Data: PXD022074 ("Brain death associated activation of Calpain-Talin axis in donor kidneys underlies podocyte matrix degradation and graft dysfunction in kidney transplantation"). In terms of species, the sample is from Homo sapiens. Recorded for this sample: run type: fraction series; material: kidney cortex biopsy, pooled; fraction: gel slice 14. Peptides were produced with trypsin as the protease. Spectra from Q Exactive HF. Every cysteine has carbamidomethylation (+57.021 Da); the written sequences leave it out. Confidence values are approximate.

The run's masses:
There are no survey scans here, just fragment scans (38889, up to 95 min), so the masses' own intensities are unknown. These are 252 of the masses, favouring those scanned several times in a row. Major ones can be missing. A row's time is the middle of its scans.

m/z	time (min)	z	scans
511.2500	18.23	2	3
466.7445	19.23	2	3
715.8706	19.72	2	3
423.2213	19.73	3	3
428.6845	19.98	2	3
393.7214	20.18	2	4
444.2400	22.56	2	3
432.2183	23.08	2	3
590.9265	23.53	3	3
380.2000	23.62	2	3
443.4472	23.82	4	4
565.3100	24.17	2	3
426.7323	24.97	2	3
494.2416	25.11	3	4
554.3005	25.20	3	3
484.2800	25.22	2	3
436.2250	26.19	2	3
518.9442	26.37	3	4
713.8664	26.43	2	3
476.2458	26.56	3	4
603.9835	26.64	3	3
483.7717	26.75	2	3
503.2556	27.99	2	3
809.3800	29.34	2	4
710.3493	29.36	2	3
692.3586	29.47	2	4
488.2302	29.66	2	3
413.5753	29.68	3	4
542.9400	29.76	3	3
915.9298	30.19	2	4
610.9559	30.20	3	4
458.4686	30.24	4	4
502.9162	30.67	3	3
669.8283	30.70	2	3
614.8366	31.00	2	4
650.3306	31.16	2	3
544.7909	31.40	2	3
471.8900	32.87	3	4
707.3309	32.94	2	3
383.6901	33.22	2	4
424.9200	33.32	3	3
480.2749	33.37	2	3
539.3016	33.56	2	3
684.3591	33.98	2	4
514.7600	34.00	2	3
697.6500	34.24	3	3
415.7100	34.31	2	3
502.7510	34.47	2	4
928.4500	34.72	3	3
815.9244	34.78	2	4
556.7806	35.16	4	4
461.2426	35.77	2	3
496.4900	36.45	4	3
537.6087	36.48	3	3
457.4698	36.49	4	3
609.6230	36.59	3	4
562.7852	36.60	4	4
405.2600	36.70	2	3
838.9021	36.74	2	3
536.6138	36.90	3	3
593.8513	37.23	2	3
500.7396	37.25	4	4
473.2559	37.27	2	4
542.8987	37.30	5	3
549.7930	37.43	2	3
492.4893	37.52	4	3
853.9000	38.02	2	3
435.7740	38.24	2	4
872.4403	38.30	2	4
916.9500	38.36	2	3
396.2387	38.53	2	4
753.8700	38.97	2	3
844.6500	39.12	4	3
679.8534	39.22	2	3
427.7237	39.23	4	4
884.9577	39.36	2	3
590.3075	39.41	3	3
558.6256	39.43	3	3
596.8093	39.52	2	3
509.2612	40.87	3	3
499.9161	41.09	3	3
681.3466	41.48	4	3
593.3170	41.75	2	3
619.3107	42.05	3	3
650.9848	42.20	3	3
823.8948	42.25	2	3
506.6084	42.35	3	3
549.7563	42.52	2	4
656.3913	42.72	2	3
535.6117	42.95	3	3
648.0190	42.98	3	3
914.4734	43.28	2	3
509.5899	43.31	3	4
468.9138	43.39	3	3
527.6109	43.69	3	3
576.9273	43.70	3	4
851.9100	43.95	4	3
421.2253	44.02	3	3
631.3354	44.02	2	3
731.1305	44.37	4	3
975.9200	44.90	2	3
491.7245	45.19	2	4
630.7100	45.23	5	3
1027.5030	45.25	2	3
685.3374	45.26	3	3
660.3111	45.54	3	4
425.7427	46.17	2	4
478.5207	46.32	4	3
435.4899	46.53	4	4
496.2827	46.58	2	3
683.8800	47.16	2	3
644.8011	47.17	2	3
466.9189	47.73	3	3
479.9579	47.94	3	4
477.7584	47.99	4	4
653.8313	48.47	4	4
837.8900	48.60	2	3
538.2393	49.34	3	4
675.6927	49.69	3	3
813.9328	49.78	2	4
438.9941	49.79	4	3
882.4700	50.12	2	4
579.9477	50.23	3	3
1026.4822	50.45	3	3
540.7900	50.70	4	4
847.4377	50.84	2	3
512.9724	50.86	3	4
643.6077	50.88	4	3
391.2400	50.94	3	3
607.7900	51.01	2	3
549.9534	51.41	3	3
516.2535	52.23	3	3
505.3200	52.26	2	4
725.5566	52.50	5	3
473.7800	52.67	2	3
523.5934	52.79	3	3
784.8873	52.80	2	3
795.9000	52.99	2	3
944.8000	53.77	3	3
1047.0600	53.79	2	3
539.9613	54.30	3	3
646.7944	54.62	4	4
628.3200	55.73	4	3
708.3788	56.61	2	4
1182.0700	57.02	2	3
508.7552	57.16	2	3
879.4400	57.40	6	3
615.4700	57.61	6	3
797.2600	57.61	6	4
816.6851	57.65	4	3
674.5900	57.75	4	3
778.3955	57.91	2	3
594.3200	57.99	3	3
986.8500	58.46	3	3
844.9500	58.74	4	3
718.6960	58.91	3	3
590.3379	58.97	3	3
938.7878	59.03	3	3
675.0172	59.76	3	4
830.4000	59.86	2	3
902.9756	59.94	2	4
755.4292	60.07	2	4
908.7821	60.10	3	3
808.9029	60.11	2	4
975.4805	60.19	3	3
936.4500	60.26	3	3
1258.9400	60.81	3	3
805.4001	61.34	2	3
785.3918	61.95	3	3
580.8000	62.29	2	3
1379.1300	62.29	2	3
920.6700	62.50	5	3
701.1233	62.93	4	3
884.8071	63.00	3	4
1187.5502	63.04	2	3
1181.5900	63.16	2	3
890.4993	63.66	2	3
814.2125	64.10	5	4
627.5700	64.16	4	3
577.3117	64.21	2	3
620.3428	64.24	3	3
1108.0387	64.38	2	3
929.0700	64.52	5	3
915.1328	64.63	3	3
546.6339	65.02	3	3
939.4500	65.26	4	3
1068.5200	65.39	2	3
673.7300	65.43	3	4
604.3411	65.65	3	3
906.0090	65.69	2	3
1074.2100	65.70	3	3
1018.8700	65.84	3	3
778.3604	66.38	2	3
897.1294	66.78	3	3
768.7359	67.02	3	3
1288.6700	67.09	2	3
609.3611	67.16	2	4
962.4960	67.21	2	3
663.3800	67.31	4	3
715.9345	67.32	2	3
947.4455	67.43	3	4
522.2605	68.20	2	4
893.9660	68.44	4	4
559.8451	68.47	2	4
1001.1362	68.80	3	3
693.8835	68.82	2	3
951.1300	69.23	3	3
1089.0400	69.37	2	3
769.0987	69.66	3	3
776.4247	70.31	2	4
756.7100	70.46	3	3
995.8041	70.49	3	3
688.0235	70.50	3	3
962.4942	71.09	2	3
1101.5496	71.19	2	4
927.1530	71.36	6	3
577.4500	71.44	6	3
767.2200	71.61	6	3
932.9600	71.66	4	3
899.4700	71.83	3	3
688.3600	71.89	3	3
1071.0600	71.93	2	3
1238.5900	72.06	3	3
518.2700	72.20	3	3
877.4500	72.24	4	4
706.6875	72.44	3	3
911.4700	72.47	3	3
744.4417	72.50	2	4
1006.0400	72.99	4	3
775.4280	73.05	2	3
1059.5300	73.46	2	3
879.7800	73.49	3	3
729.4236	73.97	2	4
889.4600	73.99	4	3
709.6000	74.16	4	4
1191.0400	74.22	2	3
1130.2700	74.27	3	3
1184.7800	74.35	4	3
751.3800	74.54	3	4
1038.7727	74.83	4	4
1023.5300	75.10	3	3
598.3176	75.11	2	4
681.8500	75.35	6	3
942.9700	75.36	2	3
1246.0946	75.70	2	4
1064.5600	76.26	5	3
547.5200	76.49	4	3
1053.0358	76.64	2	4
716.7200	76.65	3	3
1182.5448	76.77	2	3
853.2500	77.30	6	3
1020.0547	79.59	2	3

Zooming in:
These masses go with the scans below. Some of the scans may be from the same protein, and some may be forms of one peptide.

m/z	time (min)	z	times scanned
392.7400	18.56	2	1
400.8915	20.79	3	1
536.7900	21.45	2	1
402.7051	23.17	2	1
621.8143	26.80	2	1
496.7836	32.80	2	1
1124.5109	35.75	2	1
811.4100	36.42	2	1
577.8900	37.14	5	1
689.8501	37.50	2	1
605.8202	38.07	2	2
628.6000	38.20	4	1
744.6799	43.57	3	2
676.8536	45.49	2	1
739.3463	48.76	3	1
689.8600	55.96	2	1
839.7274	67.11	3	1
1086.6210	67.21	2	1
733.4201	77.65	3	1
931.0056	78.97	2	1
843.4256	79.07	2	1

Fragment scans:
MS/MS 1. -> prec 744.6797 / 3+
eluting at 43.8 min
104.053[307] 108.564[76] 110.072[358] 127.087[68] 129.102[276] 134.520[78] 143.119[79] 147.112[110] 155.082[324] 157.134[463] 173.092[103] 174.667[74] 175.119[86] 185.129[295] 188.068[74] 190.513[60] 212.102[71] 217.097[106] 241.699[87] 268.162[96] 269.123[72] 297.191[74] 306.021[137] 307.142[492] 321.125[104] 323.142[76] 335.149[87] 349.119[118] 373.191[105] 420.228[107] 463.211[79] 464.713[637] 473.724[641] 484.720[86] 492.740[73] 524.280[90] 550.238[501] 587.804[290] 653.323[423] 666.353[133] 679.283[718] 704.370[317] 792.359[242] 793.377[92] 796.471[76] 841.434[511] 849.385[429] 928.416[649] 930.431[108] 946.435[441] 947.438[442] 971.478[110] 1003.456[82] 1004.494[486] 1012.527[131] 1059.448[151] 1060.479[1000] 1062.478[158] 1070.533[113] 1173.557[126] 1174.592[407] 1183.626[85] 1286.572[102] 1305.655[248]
Ions assigned: 175.119: y1, 335.149: y2, 463.211: y3, 550.238: y4, 679.283: y5, 792.359: y6, 849.385: y7, 946.435: y8, 473.724: y8++, 1003.456: y9, 1060.479: y10, 1173.557: y11, 173.092: b2, 524.280: b5, 666.353: b7, 928.416: b9, 464.713: b9++, 1059.448: b10, 1286.572: b13, 155.082: b2-H2O, 268.162: b3-H2O, 212.102: GGP internal, 269.123: GGPG internal, 104.053: Imm-M, 110.072: Imm-H, 947.438: y8 M+1
Possible identities:
#1 TAIHTAAM[+15.9949]DMLGGPGIESQCR 99%
Probably mixed in: ALMGLYHGQVLCK (2+, m/z 745.39): 147.112: y1, 185.129: b2, 307.142: y2, 373.191: b4, 420.228: y3, 704.370: y6, 841.434: y7, 971.478: b9, 1004.494: y8, 1174.592: y10, 1183.626: b11

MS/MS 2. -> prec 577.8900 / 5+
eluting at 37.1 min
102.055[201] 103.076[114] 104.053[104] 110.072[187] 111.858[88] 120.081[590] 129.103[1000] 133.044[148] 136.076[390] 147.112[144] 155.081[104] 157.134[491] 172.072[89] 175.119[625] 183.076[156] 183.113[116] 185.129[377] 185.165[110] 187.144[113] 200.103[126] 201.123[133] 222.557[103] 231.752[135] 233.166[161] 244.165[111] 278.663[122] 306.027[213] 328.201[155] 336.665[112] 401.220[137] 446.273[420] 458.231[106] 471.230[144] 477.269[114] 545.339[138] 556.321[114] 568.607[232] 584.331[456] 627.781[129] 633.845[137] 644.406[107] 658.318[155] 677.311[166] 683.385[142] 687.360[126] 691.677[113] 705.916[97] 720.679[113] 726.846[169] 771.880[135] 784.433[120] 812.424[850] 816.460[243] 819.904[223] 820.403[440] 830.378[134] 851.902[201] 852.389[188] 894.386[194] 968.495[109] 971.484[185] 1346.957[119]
Ions assigned: none made
Possible identities: no confident match

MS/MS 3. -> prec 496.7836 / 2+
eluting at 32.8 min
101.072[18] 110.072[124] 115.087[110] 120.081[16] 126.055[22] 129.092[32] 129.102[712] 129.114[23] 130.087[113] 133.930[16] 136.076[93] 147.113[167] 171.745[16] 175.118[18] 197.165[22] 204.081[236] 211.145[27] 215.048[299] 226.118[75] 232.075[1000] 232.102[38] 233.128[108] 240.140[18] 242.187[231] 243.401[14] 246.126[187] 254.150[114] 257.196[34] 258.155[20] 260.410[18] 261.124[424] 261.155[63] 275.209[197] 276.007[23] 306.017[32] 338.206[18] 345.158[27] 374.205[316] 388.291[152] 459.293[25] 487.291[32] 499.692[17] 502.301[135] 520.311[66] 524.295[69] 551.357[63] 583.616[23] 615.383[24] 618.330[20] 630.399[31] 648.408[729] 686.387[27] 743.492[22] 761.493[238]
Ions assigned: 147.113: y1, 275.209: y2, 388.291: y3, 551.357: y4, 648.408: y5, 761.493: y6, 232.075: b2, 345.158: b3, 129.102: y1-H2O, 130.087: y1-NH3, 257.196: y2-H2O, 204.081: a2, 211.145: IP internal, 233.128: PY-CO internal, 242.187: LK internal, 261.124: PY internal, 374.205: IPY internal, 487.291: IPYL internal, 502.301: PYLK internal, 136.076: Imm-Y
Possible identities:
#1 ACIPYLKK 99%

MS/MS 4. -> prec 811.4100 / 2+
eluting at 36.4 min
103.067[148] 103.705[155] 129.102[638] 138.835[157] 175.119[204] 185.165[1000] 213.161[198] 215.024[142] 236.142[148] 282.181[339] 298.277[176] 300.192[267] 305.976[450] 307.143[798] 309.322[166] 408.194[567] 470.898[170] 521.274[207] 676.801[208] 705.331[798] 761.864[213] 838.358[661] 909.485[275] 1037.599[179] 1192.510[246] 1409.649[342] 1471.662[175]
Ions assigned: 307.143: y2, 408.194: y3, 521.274: y4, 838.358: y7, 1409.649: y12, 705.331: y12++, 761.864: y13++, 213.161: b2, 300.192: b3, 129.102: y1-H2O, 1192.510: y10-NH3, 282.181: b3-H2O, 185.165: a2
Possible identities:
#1 VLSLQDKSDDLTCK 99%

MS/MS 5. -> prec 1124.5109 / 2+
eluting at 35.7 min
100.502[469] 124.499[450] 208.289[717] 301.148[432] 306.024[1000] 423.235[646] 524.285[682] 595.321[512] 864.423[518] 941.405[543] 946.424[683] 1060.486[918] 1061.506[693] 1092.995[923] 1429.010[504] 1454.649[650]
Ions assigned: 1060.486: y10, 423.235: b4, 524.285: b5, 595.321: b6, 864.423: b9-CH4SO
Possible identities:
#1 TAIHTAAM[+15.9949]DM[+15.9949]LGGPGIESQCR 90%

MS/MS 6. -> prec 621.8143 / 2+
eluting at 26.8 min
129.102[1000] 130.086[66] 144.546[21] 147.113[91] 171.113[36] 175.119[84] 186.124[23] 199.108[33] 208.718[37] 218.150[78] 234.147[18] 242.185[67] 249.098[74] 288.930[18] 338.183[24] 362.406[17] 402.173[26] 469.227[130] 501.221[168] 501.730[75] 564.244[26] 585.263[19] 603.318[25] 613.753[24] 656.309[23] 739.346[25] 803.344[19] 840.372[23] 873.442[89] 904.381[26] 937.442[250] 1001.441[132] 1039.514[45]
Ions assigned: 147.113: y1, 585.263: y5, 656.309: y6, 803.344: y7, 402.173: y7++, 904.381: y8, 1001.441: y9, 501.221: y9++, 242.185: b2, 1039.514: b9, 129.102: y1-H2O, 130.086: y1-NH3, 186.124: y2-H2O, 739.346: y7-CH4SO, 937.442: y9-CH4SO, 469.227: y9-CH4SO++, 564.244: PTM[+15.9949]AF internal
Possible identities:
#1 LKPTM[+15.9949]AFM[+15.9949]SGK 99%

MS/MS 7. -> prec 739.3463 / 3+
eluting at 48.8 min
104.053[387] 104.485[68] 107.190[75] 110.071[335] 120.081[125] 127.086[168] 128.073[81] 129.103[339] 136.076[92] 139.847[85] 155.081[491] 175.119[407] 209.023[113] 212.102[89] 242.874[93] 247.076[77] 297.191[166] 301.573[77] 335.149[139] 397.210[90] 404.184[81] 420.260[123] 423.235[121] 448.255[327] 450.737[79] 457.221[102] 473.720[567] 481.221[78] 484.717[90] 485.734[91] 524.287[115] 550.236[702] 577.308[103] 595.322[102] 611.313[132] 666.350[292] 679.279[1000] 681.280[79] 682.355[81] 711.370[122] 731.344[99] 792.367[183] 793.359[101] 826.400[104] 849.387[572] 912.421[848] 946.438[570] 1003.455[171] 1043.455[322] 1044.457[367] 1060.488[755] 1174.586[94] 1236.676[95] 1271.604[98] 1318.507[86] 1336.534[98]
Against scan 1, the neutral mass is about 16.00 Da lighter. Shared peaks include scan 1's y4, y5, y6, y7, y8, y8++, y9 and y10. Moved by the same mass: that scan's b9 to 912.421, b10 to 1043.455.
Ions assigned: 175.119: y1, 335.149: y2, 550.236: y4, 679.279: y5, 792.367: y6, 849.387: y7, 946.438: y8, 473.720: y8++, 1003.455: y9, 1060.488: y10, 423.235: b4, 524.287: b5, 595.322: b6, 666.350: b7, 912.421: b9, 1043.455: b10, 155.081: b2-H2O, 577.308: b6-H2O, 212.102: GGP internal, 247.076: MD internal, 397.210: PGIE internal, 104.053: Imm-M, 110.071: Imm-H, 1044.457: b10 M+1
Possible identities:
#1 TAIHTAAMDMLGGPGIESQCR 99%

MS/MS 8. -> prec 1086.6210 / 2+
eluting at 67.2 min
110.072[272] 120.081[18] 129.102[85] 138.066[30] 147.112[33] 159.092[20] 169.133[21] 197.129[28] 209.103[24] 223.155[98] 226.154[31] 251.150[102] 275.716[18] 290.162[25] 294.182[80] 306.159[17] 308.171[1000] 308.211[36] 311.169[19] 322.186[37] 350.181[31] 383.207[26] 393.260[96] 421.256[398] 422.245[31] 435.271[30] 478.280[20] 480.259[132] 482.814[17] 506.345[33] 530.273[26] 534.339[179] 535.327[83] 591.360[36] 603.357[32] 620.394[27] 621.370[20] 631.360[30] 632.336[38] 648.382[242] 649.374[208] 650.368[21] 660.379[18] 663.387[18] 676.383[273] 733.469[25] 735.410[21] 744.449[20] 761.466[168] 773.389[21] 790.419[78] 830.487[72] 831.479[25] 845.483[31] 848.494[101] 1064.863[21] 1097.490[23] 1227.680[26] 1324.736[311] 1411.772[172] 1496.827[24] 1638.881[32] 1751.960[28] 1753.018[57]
Ions assigned: 147.112: y1, 294.182: y2, 480.259: y3, 676.383: y5, 790.419: y6, 1227.680: y10, 1324.736: y11, 1411.772: y12, 1638.881: y14, 1751.960: y15, 308.171: b3, 421.256: b4, 534.339: b5, 648.382: b6, 761.466: b7, 848.494: b8, 129.102: y1-H2O, 773.389: y6-NH3, 290.162: b3-H2O, 631.360: b6-NH3, 744.449: b7-NH3, 830.487: b8-H2O, 831.479: b8-NH3, 393.260: a4, 506.345: a5, 733.469: a7, 169.133: PV-CO internal, 197.129: PV internal, 209.103: AH internal, 223.155: HI-CO internal, 251.150: HI internal, 311.169: NPV internal, 322.186: AHI internal, 383.207: PVW internal, 435.271: AHIL internal, 530.273: PVWF internal, 110.072: Imm-H, 120.081: Imm-F, 159.092: Imm-W
Possible identities:
#1 VAHILNISPPLNLNPVWFK 99%

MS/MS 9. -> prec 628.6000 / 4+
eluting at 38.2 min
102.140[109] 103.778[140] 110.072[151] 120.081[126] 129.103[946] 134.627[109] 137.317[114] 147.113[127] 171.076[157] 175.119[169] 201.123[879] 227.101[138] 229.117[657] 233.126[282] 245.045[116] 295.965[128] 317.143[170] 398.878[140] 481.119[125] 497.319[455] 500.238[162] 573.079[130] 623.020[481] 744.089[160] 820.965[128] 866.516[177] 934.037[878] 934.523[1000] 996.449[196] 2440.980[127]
Ions assigned: 175.119: y1, 497.319: y4, 866.516: y7, 820.965: y13++, 934.037: y15++, 623.020: y15+++, 229.117: b2, 201.123: a2, 227.101: PE internal, 317.143: STGA internal, 120.081: Imm-F
Possible identities:
#1 VESTGAVPEFKEEKLQLQPKPR picked at isotope +1 90%

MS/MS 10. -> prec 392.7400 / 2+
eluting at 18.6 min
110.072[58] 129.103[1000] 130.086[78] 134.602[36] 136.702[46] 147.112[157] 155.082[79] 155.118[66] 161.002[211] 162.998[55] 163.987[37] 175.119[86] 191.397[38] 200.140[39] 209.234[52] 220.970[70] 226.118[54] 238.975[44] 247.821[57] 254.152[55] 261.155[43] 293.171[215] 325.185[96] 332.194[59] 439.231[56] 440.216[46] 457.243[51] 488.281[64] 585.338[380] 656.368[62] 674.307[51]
Ions assigned: 147.112: y1, 261.155: y2, 332.194: y3, 488.281: y5, 585.338: y6, 293.171: y6++, 656.368: y7, 200.140: b2, 129.103: y1-H2O, 130.086: y1-NH3, 254.152: b6-NH3++, 226.118: APG internal, 325.185: APGV internal, 439.231: PGVAN internal
Possible identities:
#1 KAPGVANK 90%

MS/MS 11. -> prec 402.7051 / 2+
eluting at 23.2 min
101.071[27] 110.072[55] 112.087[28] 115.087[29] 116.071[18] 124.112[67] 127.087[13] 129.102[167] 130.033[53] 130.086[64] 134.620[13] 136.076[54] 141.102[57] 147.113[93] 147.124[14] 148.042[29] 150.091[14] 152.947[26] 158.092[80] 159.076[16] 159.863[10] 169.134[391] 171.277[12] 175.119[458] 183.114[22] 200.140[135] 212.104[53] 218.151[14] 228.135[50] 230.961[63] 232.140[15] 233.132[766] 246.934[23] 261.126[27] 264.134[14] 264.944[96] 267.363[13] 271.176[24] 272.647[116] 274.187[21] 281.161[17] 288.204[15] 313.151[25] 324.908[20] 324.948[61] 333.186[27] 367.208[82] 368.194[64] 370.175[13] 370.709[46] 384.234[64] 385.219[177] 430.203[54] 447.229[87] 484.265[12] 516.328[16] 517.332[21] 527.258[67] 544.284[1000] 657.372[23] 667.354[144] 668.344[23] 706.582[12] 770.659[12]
Ions assigned: 175.119: y1, 232.140: y2, 333.186: y3, 447.229: y4, 544.284: y5, 272.647: y5++, 657.372: y6, 261.126: b2, 158.092: y1-NH3, 430.203: y4-NH3, 527.258: y5-NH3, 264.134: y5-NH3++, 233.132: a2, 159.076: TG internal, 212.104: PN internal, 313.151: PNT internal, 370.175: PNTG internal, 112.087: Imm-R-NH3
Possible identities:
#1 M[+15.9949]LPNTGR 99%

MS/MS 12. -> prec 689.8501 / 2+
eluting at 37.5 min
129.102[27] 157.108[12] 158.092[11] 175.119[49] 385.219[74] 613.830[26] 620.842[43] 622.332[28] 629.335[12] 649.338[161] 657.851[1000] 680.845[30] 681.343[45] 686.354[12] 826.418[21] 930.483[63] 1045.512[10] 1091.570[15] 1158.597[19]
Ions assigned: 175.119: y1, 385.219: b3, 629.335: b5, 157.108: y1-H2O, 158.092: y1-NH3, 686.354: y6-CH4SO, 930.483: y8-CH4SO, 1045.512: y9-CH4SO, 1158.597: y10-CH4SO, 826.418: b7-CH4SO, 657.851: p-CH4SO++, 680.845: p-H2O++, 681.343: p-NH3++
Possible identities:
#1 RLDLMM[+15.9949]NVNTR 75%
#2 RLDLM[+15.9949]MNVNTR 15%
These differ only in where the modification sits.

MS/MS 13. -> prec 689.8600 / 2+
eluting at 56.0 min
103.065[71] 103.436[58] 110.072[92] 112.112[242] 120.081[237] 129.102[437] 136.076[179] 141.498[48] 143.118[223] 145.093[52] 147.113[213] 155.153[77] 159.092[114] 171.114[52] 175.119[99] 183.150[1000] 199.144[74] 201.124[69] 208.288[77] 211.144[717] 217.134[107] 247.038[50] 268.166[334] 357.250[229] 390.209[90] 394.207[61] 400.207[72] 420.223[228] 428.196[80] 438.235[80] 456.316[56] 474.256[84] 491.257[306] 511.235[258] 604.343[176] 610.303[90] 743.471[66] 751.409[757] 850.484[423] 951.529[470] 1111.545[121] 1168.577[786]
Ions assigned: 175.119: y1, 390.209: y4, 491.257: y5, 604.343: y6, 751.409: y7, 850.484: y8, 951.529: y9, 1168.577: y11, 211.144: b2, 268.166: b3, 428.196: b4, 511.235: b5-H2O, 610.303: b6-H2O, 112.112: a1, 183.150: a2, 201.124: TV internal, 120.081: Imm-F
Possible identities:
#1 [+26.0157]-LAGCTVFITGASR 85%

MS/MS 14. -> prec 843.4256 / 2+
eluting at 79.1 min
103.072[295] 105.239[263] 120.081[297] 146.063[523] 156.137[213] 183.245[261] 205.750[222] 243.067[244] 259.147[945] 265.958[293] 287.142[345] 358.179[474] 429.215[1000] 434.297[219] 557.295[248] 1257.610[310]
Ions assigned: none made
Possible identities: not identified

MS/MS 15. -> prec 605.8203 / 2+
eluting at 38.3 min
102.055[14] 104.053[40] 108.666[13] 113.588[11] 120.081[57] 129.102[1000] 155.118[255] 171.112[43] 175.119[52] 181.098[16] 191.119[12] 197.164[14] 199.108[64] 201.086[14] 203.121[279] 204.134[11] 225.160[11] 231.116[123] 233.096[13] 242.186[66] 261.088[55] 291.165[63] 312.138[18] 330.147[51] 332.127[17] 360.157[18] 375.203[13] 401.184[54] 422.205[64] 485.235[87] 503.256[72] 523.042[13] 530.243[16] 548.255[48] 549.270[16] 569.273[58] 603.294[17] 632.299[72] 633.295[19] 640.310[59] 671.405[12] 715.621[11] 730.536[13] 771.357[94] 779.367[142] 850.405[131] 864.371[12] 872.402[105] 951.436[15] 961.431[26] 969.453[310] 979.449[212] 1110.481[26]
Relative to scan 6, the neutral mass is about 31.99 Da lighter. The peaks in common include that scan's b2. Moved by the same mass, divided by the ion's charge: scan 6's y7 to 771.357, y8 to 872.402, y9 to 969.453, y9++ to 485.235.
Ions assigned: 204.134: y2, 291.165: y3, 422.205: y4, 569.273: y5, 640.310: y6, 771.357: y7, 872.402: y8, 969.453: y9, 485.235: y9++, 549.270: y10++, 242.186: b2, 129.102: y1-H2O, 951.436: y9-H2O, 225.160: b2-NH3, 312.138: PTM-H2O internal, 330.147: PTM internal, 401.184: PTMA internal, 548.255: PTMAF internal, 104.053: Imm-M, 120.081: Imm-F
Possible identities:
#1 LKPTMAFMSGK 99%
Probably mixed in: VMEAFEQAER (2+, m/z 605.28): 175.119: y1, 231.116: b2, 360.157: b3, 503.256: y4, 632.299: y5, 779.367: y6, 850.405: y7, 979.449: y8, 1110.481: y9

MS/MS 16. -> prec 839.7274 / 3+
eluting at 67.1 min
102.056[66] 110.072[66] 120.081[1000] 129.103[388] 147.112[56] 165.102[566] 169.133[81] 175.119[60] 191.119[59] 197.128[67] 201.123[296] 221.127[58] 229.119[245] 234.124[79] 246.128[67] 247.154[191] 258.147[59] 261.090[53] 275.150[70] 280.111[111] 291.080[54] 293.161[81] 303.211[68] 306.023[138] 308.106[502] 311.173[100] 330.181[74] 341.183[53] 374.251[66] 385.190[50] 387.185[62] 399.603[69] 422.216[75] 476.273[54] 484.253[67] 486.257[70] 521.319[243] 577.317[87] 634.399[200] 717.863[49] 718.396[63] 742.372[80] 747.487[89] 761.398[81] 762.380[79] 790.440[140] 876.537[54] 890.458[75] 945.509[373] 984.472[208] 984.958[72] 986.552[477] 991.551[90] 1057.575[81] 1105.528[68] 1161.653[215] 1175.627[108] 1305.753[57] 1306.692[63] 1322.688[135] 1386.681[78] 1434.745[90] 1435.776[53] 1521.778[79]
Ions assigned: 147.112: y1, 303.211: y2, 374.251: y3, 521.319: y4, 634.399: y5, 747.487: y6, 876.537: y7, 991.551: y8, 1161.653: y10, 1434.745: y13, 1521.778: y14, 761.398: y14++, 890.458: y16++, 984.472: y18++, 1105.528: y20++, 308.106: b2, 129.103: y1-H2O, 280.111: a2, 102.056: Imm-E, 120.081: Imm-F
Possible identities:
#1 FCLEGMEESGSEGLDELIFARK 99%
Probably mixed in: VETGVLKPGMVVTFAPVNVTTEVK (3+, m/z 839.14): 229.119: b2, 387.185: b4, 476.273: y4, 486.257: b5, 577.317: y5, 986.552: y9

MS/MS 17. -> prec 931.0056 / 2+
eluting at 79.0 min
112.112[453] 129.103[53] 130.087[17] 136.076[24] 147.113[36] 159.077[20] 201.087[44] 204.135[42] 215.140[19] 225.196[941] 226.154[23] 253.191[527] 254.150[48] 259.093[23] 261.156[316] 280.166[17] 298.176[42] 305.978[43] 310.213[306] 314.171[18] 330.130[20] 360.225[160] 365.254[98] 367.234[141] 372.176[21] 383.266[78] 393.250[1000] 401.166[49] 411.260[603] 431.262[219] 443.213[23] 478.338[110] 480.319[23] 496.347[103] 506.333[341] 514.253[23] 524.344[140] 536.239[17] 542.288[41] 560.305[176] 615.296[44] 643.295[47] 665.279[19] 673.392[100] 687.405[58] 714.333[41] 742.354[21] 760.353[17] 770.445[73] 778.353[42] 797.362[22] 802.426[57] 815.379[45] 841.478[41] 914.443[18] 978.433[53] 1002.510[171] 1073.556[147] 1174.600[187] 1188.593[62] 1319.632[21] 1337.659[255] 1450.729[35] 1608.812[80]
Ions assigned: 147.113: y1, 204.135: y2, 261.156: y3, 360.225: y4, 431.262: y5, 560.305: y6, 673.392: y7, 802.426: y8, 1002.510: y10, 1073.556: y11, 1174.600: y12, 1337.659: y13, 1450.729: y14, 1608.812: y16, 253.191: b2, 310.213: b3, 411.260: b4, 524.344: b5, 687.405: b6, 129.103: y1-H2O, 130.087: y1-NH3, 542.288: y6-H2O, 914.443: y9-NH3, 1319.632: y13-H2O, 393.250: b4-H2O, 506.333: b5-H2O, 770.445: b7-H2O, 841.478: b8-H2O, 112.112: a1, 225.196: a2, 383.266: a4, 496.347: a5, 159.077: GT internal, 201.087: AE internal, 215.140: TI internal, 259.093: EE internal, 314.171: IEA internal, 330.130: AEE internal, 372.176: EEI internal, 401.166: AAEE internal, 443.213: AEEI internal, 136.076: Imm-Y
Possible identities:
#1 [+26.0157]-LLGTIYTAAEEIEAVGGK 90%

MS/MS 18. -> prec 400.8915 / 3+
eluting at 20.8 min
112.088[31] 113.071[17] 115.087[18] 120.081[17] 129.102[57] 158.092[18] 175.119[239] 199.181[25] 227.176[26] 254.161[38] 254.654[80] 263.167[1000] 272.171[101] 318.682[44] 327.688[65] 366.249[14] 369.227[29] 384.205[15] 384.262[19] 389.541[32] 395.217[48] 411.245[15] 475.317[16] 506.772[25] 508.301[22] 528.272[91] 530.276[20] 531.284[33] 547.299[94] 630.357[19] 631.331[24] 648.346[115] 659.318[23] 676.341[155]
Ions assigned: 175.119: y1, 272.171: y2, 263.167: y4++, 327.688: y5++, 547.299: b4, 676.341: b5, 158.092: y1-NH3, 254.161: y2-H2O, 411.245: y3-NH3, 508.301: y4-NH3, 254.654: y4-NH3++, 318.682: y5-H2O++, 528.272: y8-NH3++, 530.276: b4-NH3, 659.318: b5-NH3, 648.346: a5, 395.217: p-NH3+++, 112.088: Imm-R-NH3, 120.081: Imm-F
Possible identities:
#1 KFRDEPRPR 99%

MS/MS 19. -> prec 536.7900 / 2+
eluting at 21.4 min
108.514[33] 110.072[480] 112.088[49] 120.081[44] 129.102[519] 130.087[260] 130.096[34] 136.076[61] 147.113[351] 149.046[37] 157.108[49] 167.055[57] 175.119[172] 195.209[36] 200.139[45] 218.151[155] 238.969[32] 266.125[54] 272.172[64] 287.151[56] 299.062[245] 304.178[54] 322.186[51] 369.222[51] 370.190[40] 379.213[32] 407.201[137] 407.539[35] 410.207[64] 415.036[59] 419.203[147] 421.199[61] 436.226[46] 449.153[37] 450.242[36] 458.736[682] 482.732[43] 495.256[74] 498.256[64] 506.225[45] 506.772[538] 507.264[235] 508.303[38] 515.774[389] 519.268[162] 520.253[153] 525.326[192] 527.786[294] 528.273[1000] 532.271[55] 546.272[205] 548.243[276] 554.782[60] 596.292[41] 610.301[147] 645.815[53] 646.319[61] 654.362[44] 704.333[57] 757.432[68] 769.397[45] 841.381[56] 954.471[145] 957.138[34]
Relative to scan 18, the neutral mass is about 128.09 Da lighter. Shared peaks include that scan's y1 and y2. Shifted by that mass: scan 18's b4 to 419.203 (b3 here), b5 to 548.243 (b4 here).
Ions assigned: 175.119: y1, 272.172: y2, 525.326: y4, 769.397: y6, 304.178: b2, 419.203: b3, 548.243: b4, 157.108: y1-H2O, 508.303: y4-NH3, 287.151: b2-NH3, 520.253: a4, 527.786: p-H2O++, 528.273: p-NH3++, 112.088: Imm-R-NH3, 120.081: Imm-F
Possible identities:
#1 FRDEPRPR 90%

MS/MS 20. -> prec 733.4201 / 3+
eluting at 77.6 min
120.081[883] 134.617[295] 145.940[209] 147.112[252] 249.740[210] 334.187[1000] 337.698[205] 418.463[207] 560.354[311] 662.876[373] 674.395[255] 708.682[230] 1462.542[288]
Ions assigned: 147.112: y1, 662.876: y11++, 334.187: b3, 560.354: b5, 674.395: b6, 337.698: b6++, 120.081: Imm-F
Possible identities:
#1 [+26.0157]-VAHILNISPPLNLNPVWFK 40%

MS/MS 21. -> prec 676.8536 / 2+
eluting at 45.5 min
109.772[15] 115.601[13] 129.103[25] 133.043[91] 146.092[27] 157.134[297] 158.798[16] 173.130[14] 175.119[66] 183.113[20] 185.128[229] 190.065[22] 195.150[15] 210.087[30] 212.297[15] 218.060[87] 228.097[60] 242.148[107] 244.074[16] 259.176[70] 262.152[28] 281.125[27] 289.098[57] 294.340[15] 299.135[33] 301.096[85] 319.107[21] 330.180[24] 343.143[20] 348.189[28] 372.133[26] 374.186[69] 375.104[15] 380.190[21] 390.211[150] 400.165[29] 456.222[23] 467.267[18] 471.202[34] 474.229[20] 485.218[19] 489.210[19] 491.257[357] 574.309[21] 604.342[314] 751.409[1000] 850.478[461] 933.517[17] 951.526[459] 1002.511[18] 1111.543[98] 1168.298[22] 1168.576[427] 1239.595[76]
Relative to scan 13, the neutral mass is about 26.01 Da lighter. Recurring here: that scan's y1, y4, y5, y6, y7, y8, y9 and y11. Moved by the same mass: that scan's b2 to 185.128, b3 to 242.148.
Ions assigned: 175.119: y1, 262.152: y2, 390.211: y4, 491.257: y5, 604.342: y6, 751.409: y7, 850.478: y8, 951.526: y9, 1168.576: y11, 185.128: b2, 242.148: b3, 474.229: y5-NH3, 933.517: y9-H2O, 485.218: b5-H2O, 1002.511: b10-H2O, 157.134: a2, 190.065: GC-CO internal, 218.060: GC internal, 289.098: AGC internal, 301.096: GCT-H2O internal, 319.107: GCT internal, 330.180: TVF-H2O internal, 348.189: TVF internal, 133.043: Imm-C(cam)
Possible identities:
#1 LAGCTVFITGASR 99%

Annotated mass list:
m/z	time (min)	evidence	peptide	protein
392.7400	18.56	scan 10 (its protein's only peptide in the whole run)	KAPGVANK	CXADR (rests on one peptide)
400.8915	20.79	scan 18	KFRDEPRPR	PARS2
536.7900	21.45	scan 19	FRDEPRPR	PARS2
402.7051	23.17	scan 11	M[+15.9949]LPNTGR	HSDL2
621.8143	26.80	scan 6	LKPTM[+15.9949]AFM[+15.9949]SGK	HSDL2
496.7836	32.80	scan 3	ACIPYLKK	HSDL2
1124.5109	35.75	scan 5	TAIHTAAM[+15.9949]DM[+15.9949]LGGPGIESQCR	HSDL2
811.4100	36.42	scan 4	VLSLQDKSDDLTCK	PARS2
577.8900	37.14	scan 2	not assigned	-
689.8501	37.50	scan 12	RLDLMM[+15.9949]NVNTR (site uncertain)	HSDL2
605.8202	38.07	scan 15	LKPTMAFMSGK	HSDL2
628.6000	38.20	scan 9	VESTGAVPEFKEEKLQLQPKPR picked at isotope +1	HSDL2
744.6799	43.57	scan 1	TAIHTAAM[+15.9949]DMLGGPGIESQCR	HSDL2
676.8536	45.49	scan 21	LAGCTVFITGASR	HSDL2
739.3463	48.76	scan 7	TAIHTAAMDMLGGPGIESQCR	HSDL2
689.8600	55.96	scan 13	[+26.0157]-LAGCTVFITGASR	HSDL2
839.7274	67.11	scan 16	FCLEGMEESGSEGLDELIFARK	CNDP2
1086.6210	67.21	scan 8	VAHILNISPPLNLNPVWFK	HSDL2
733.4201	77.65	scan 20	[+26.0157]-VAHILNISPPLNLNPVWFK (only a guess)	HSDL2, if the peptide is right
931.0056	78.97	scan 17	[+26.0157]-LLGTIYTAAEEIEAVGGK	HSDL2
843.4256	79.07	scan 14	not assigned	-

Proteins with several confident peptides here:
- Scans 1, 3, 5, 6, 7, 8, 9, 11, 12, 13, 15, 17 and 21: 9 peptides of Hydroxysteroid dehydrogenase-like protein 2 (HSDL2, Q6YN16). These scans cover residues 1-20, 50-67, 117-127, 135-142, 145-163, 199-219, 285-306 and 384-394 of its 418 residues. Scan 20 may belong here too.
- Scans 4, 18 and 19: 3 peptides of Probable proline--tRNA ligase, mitochondrial (PARS2, Q7L3T8). These scans cover residues 56-69 and 187-195 of its 475 residues.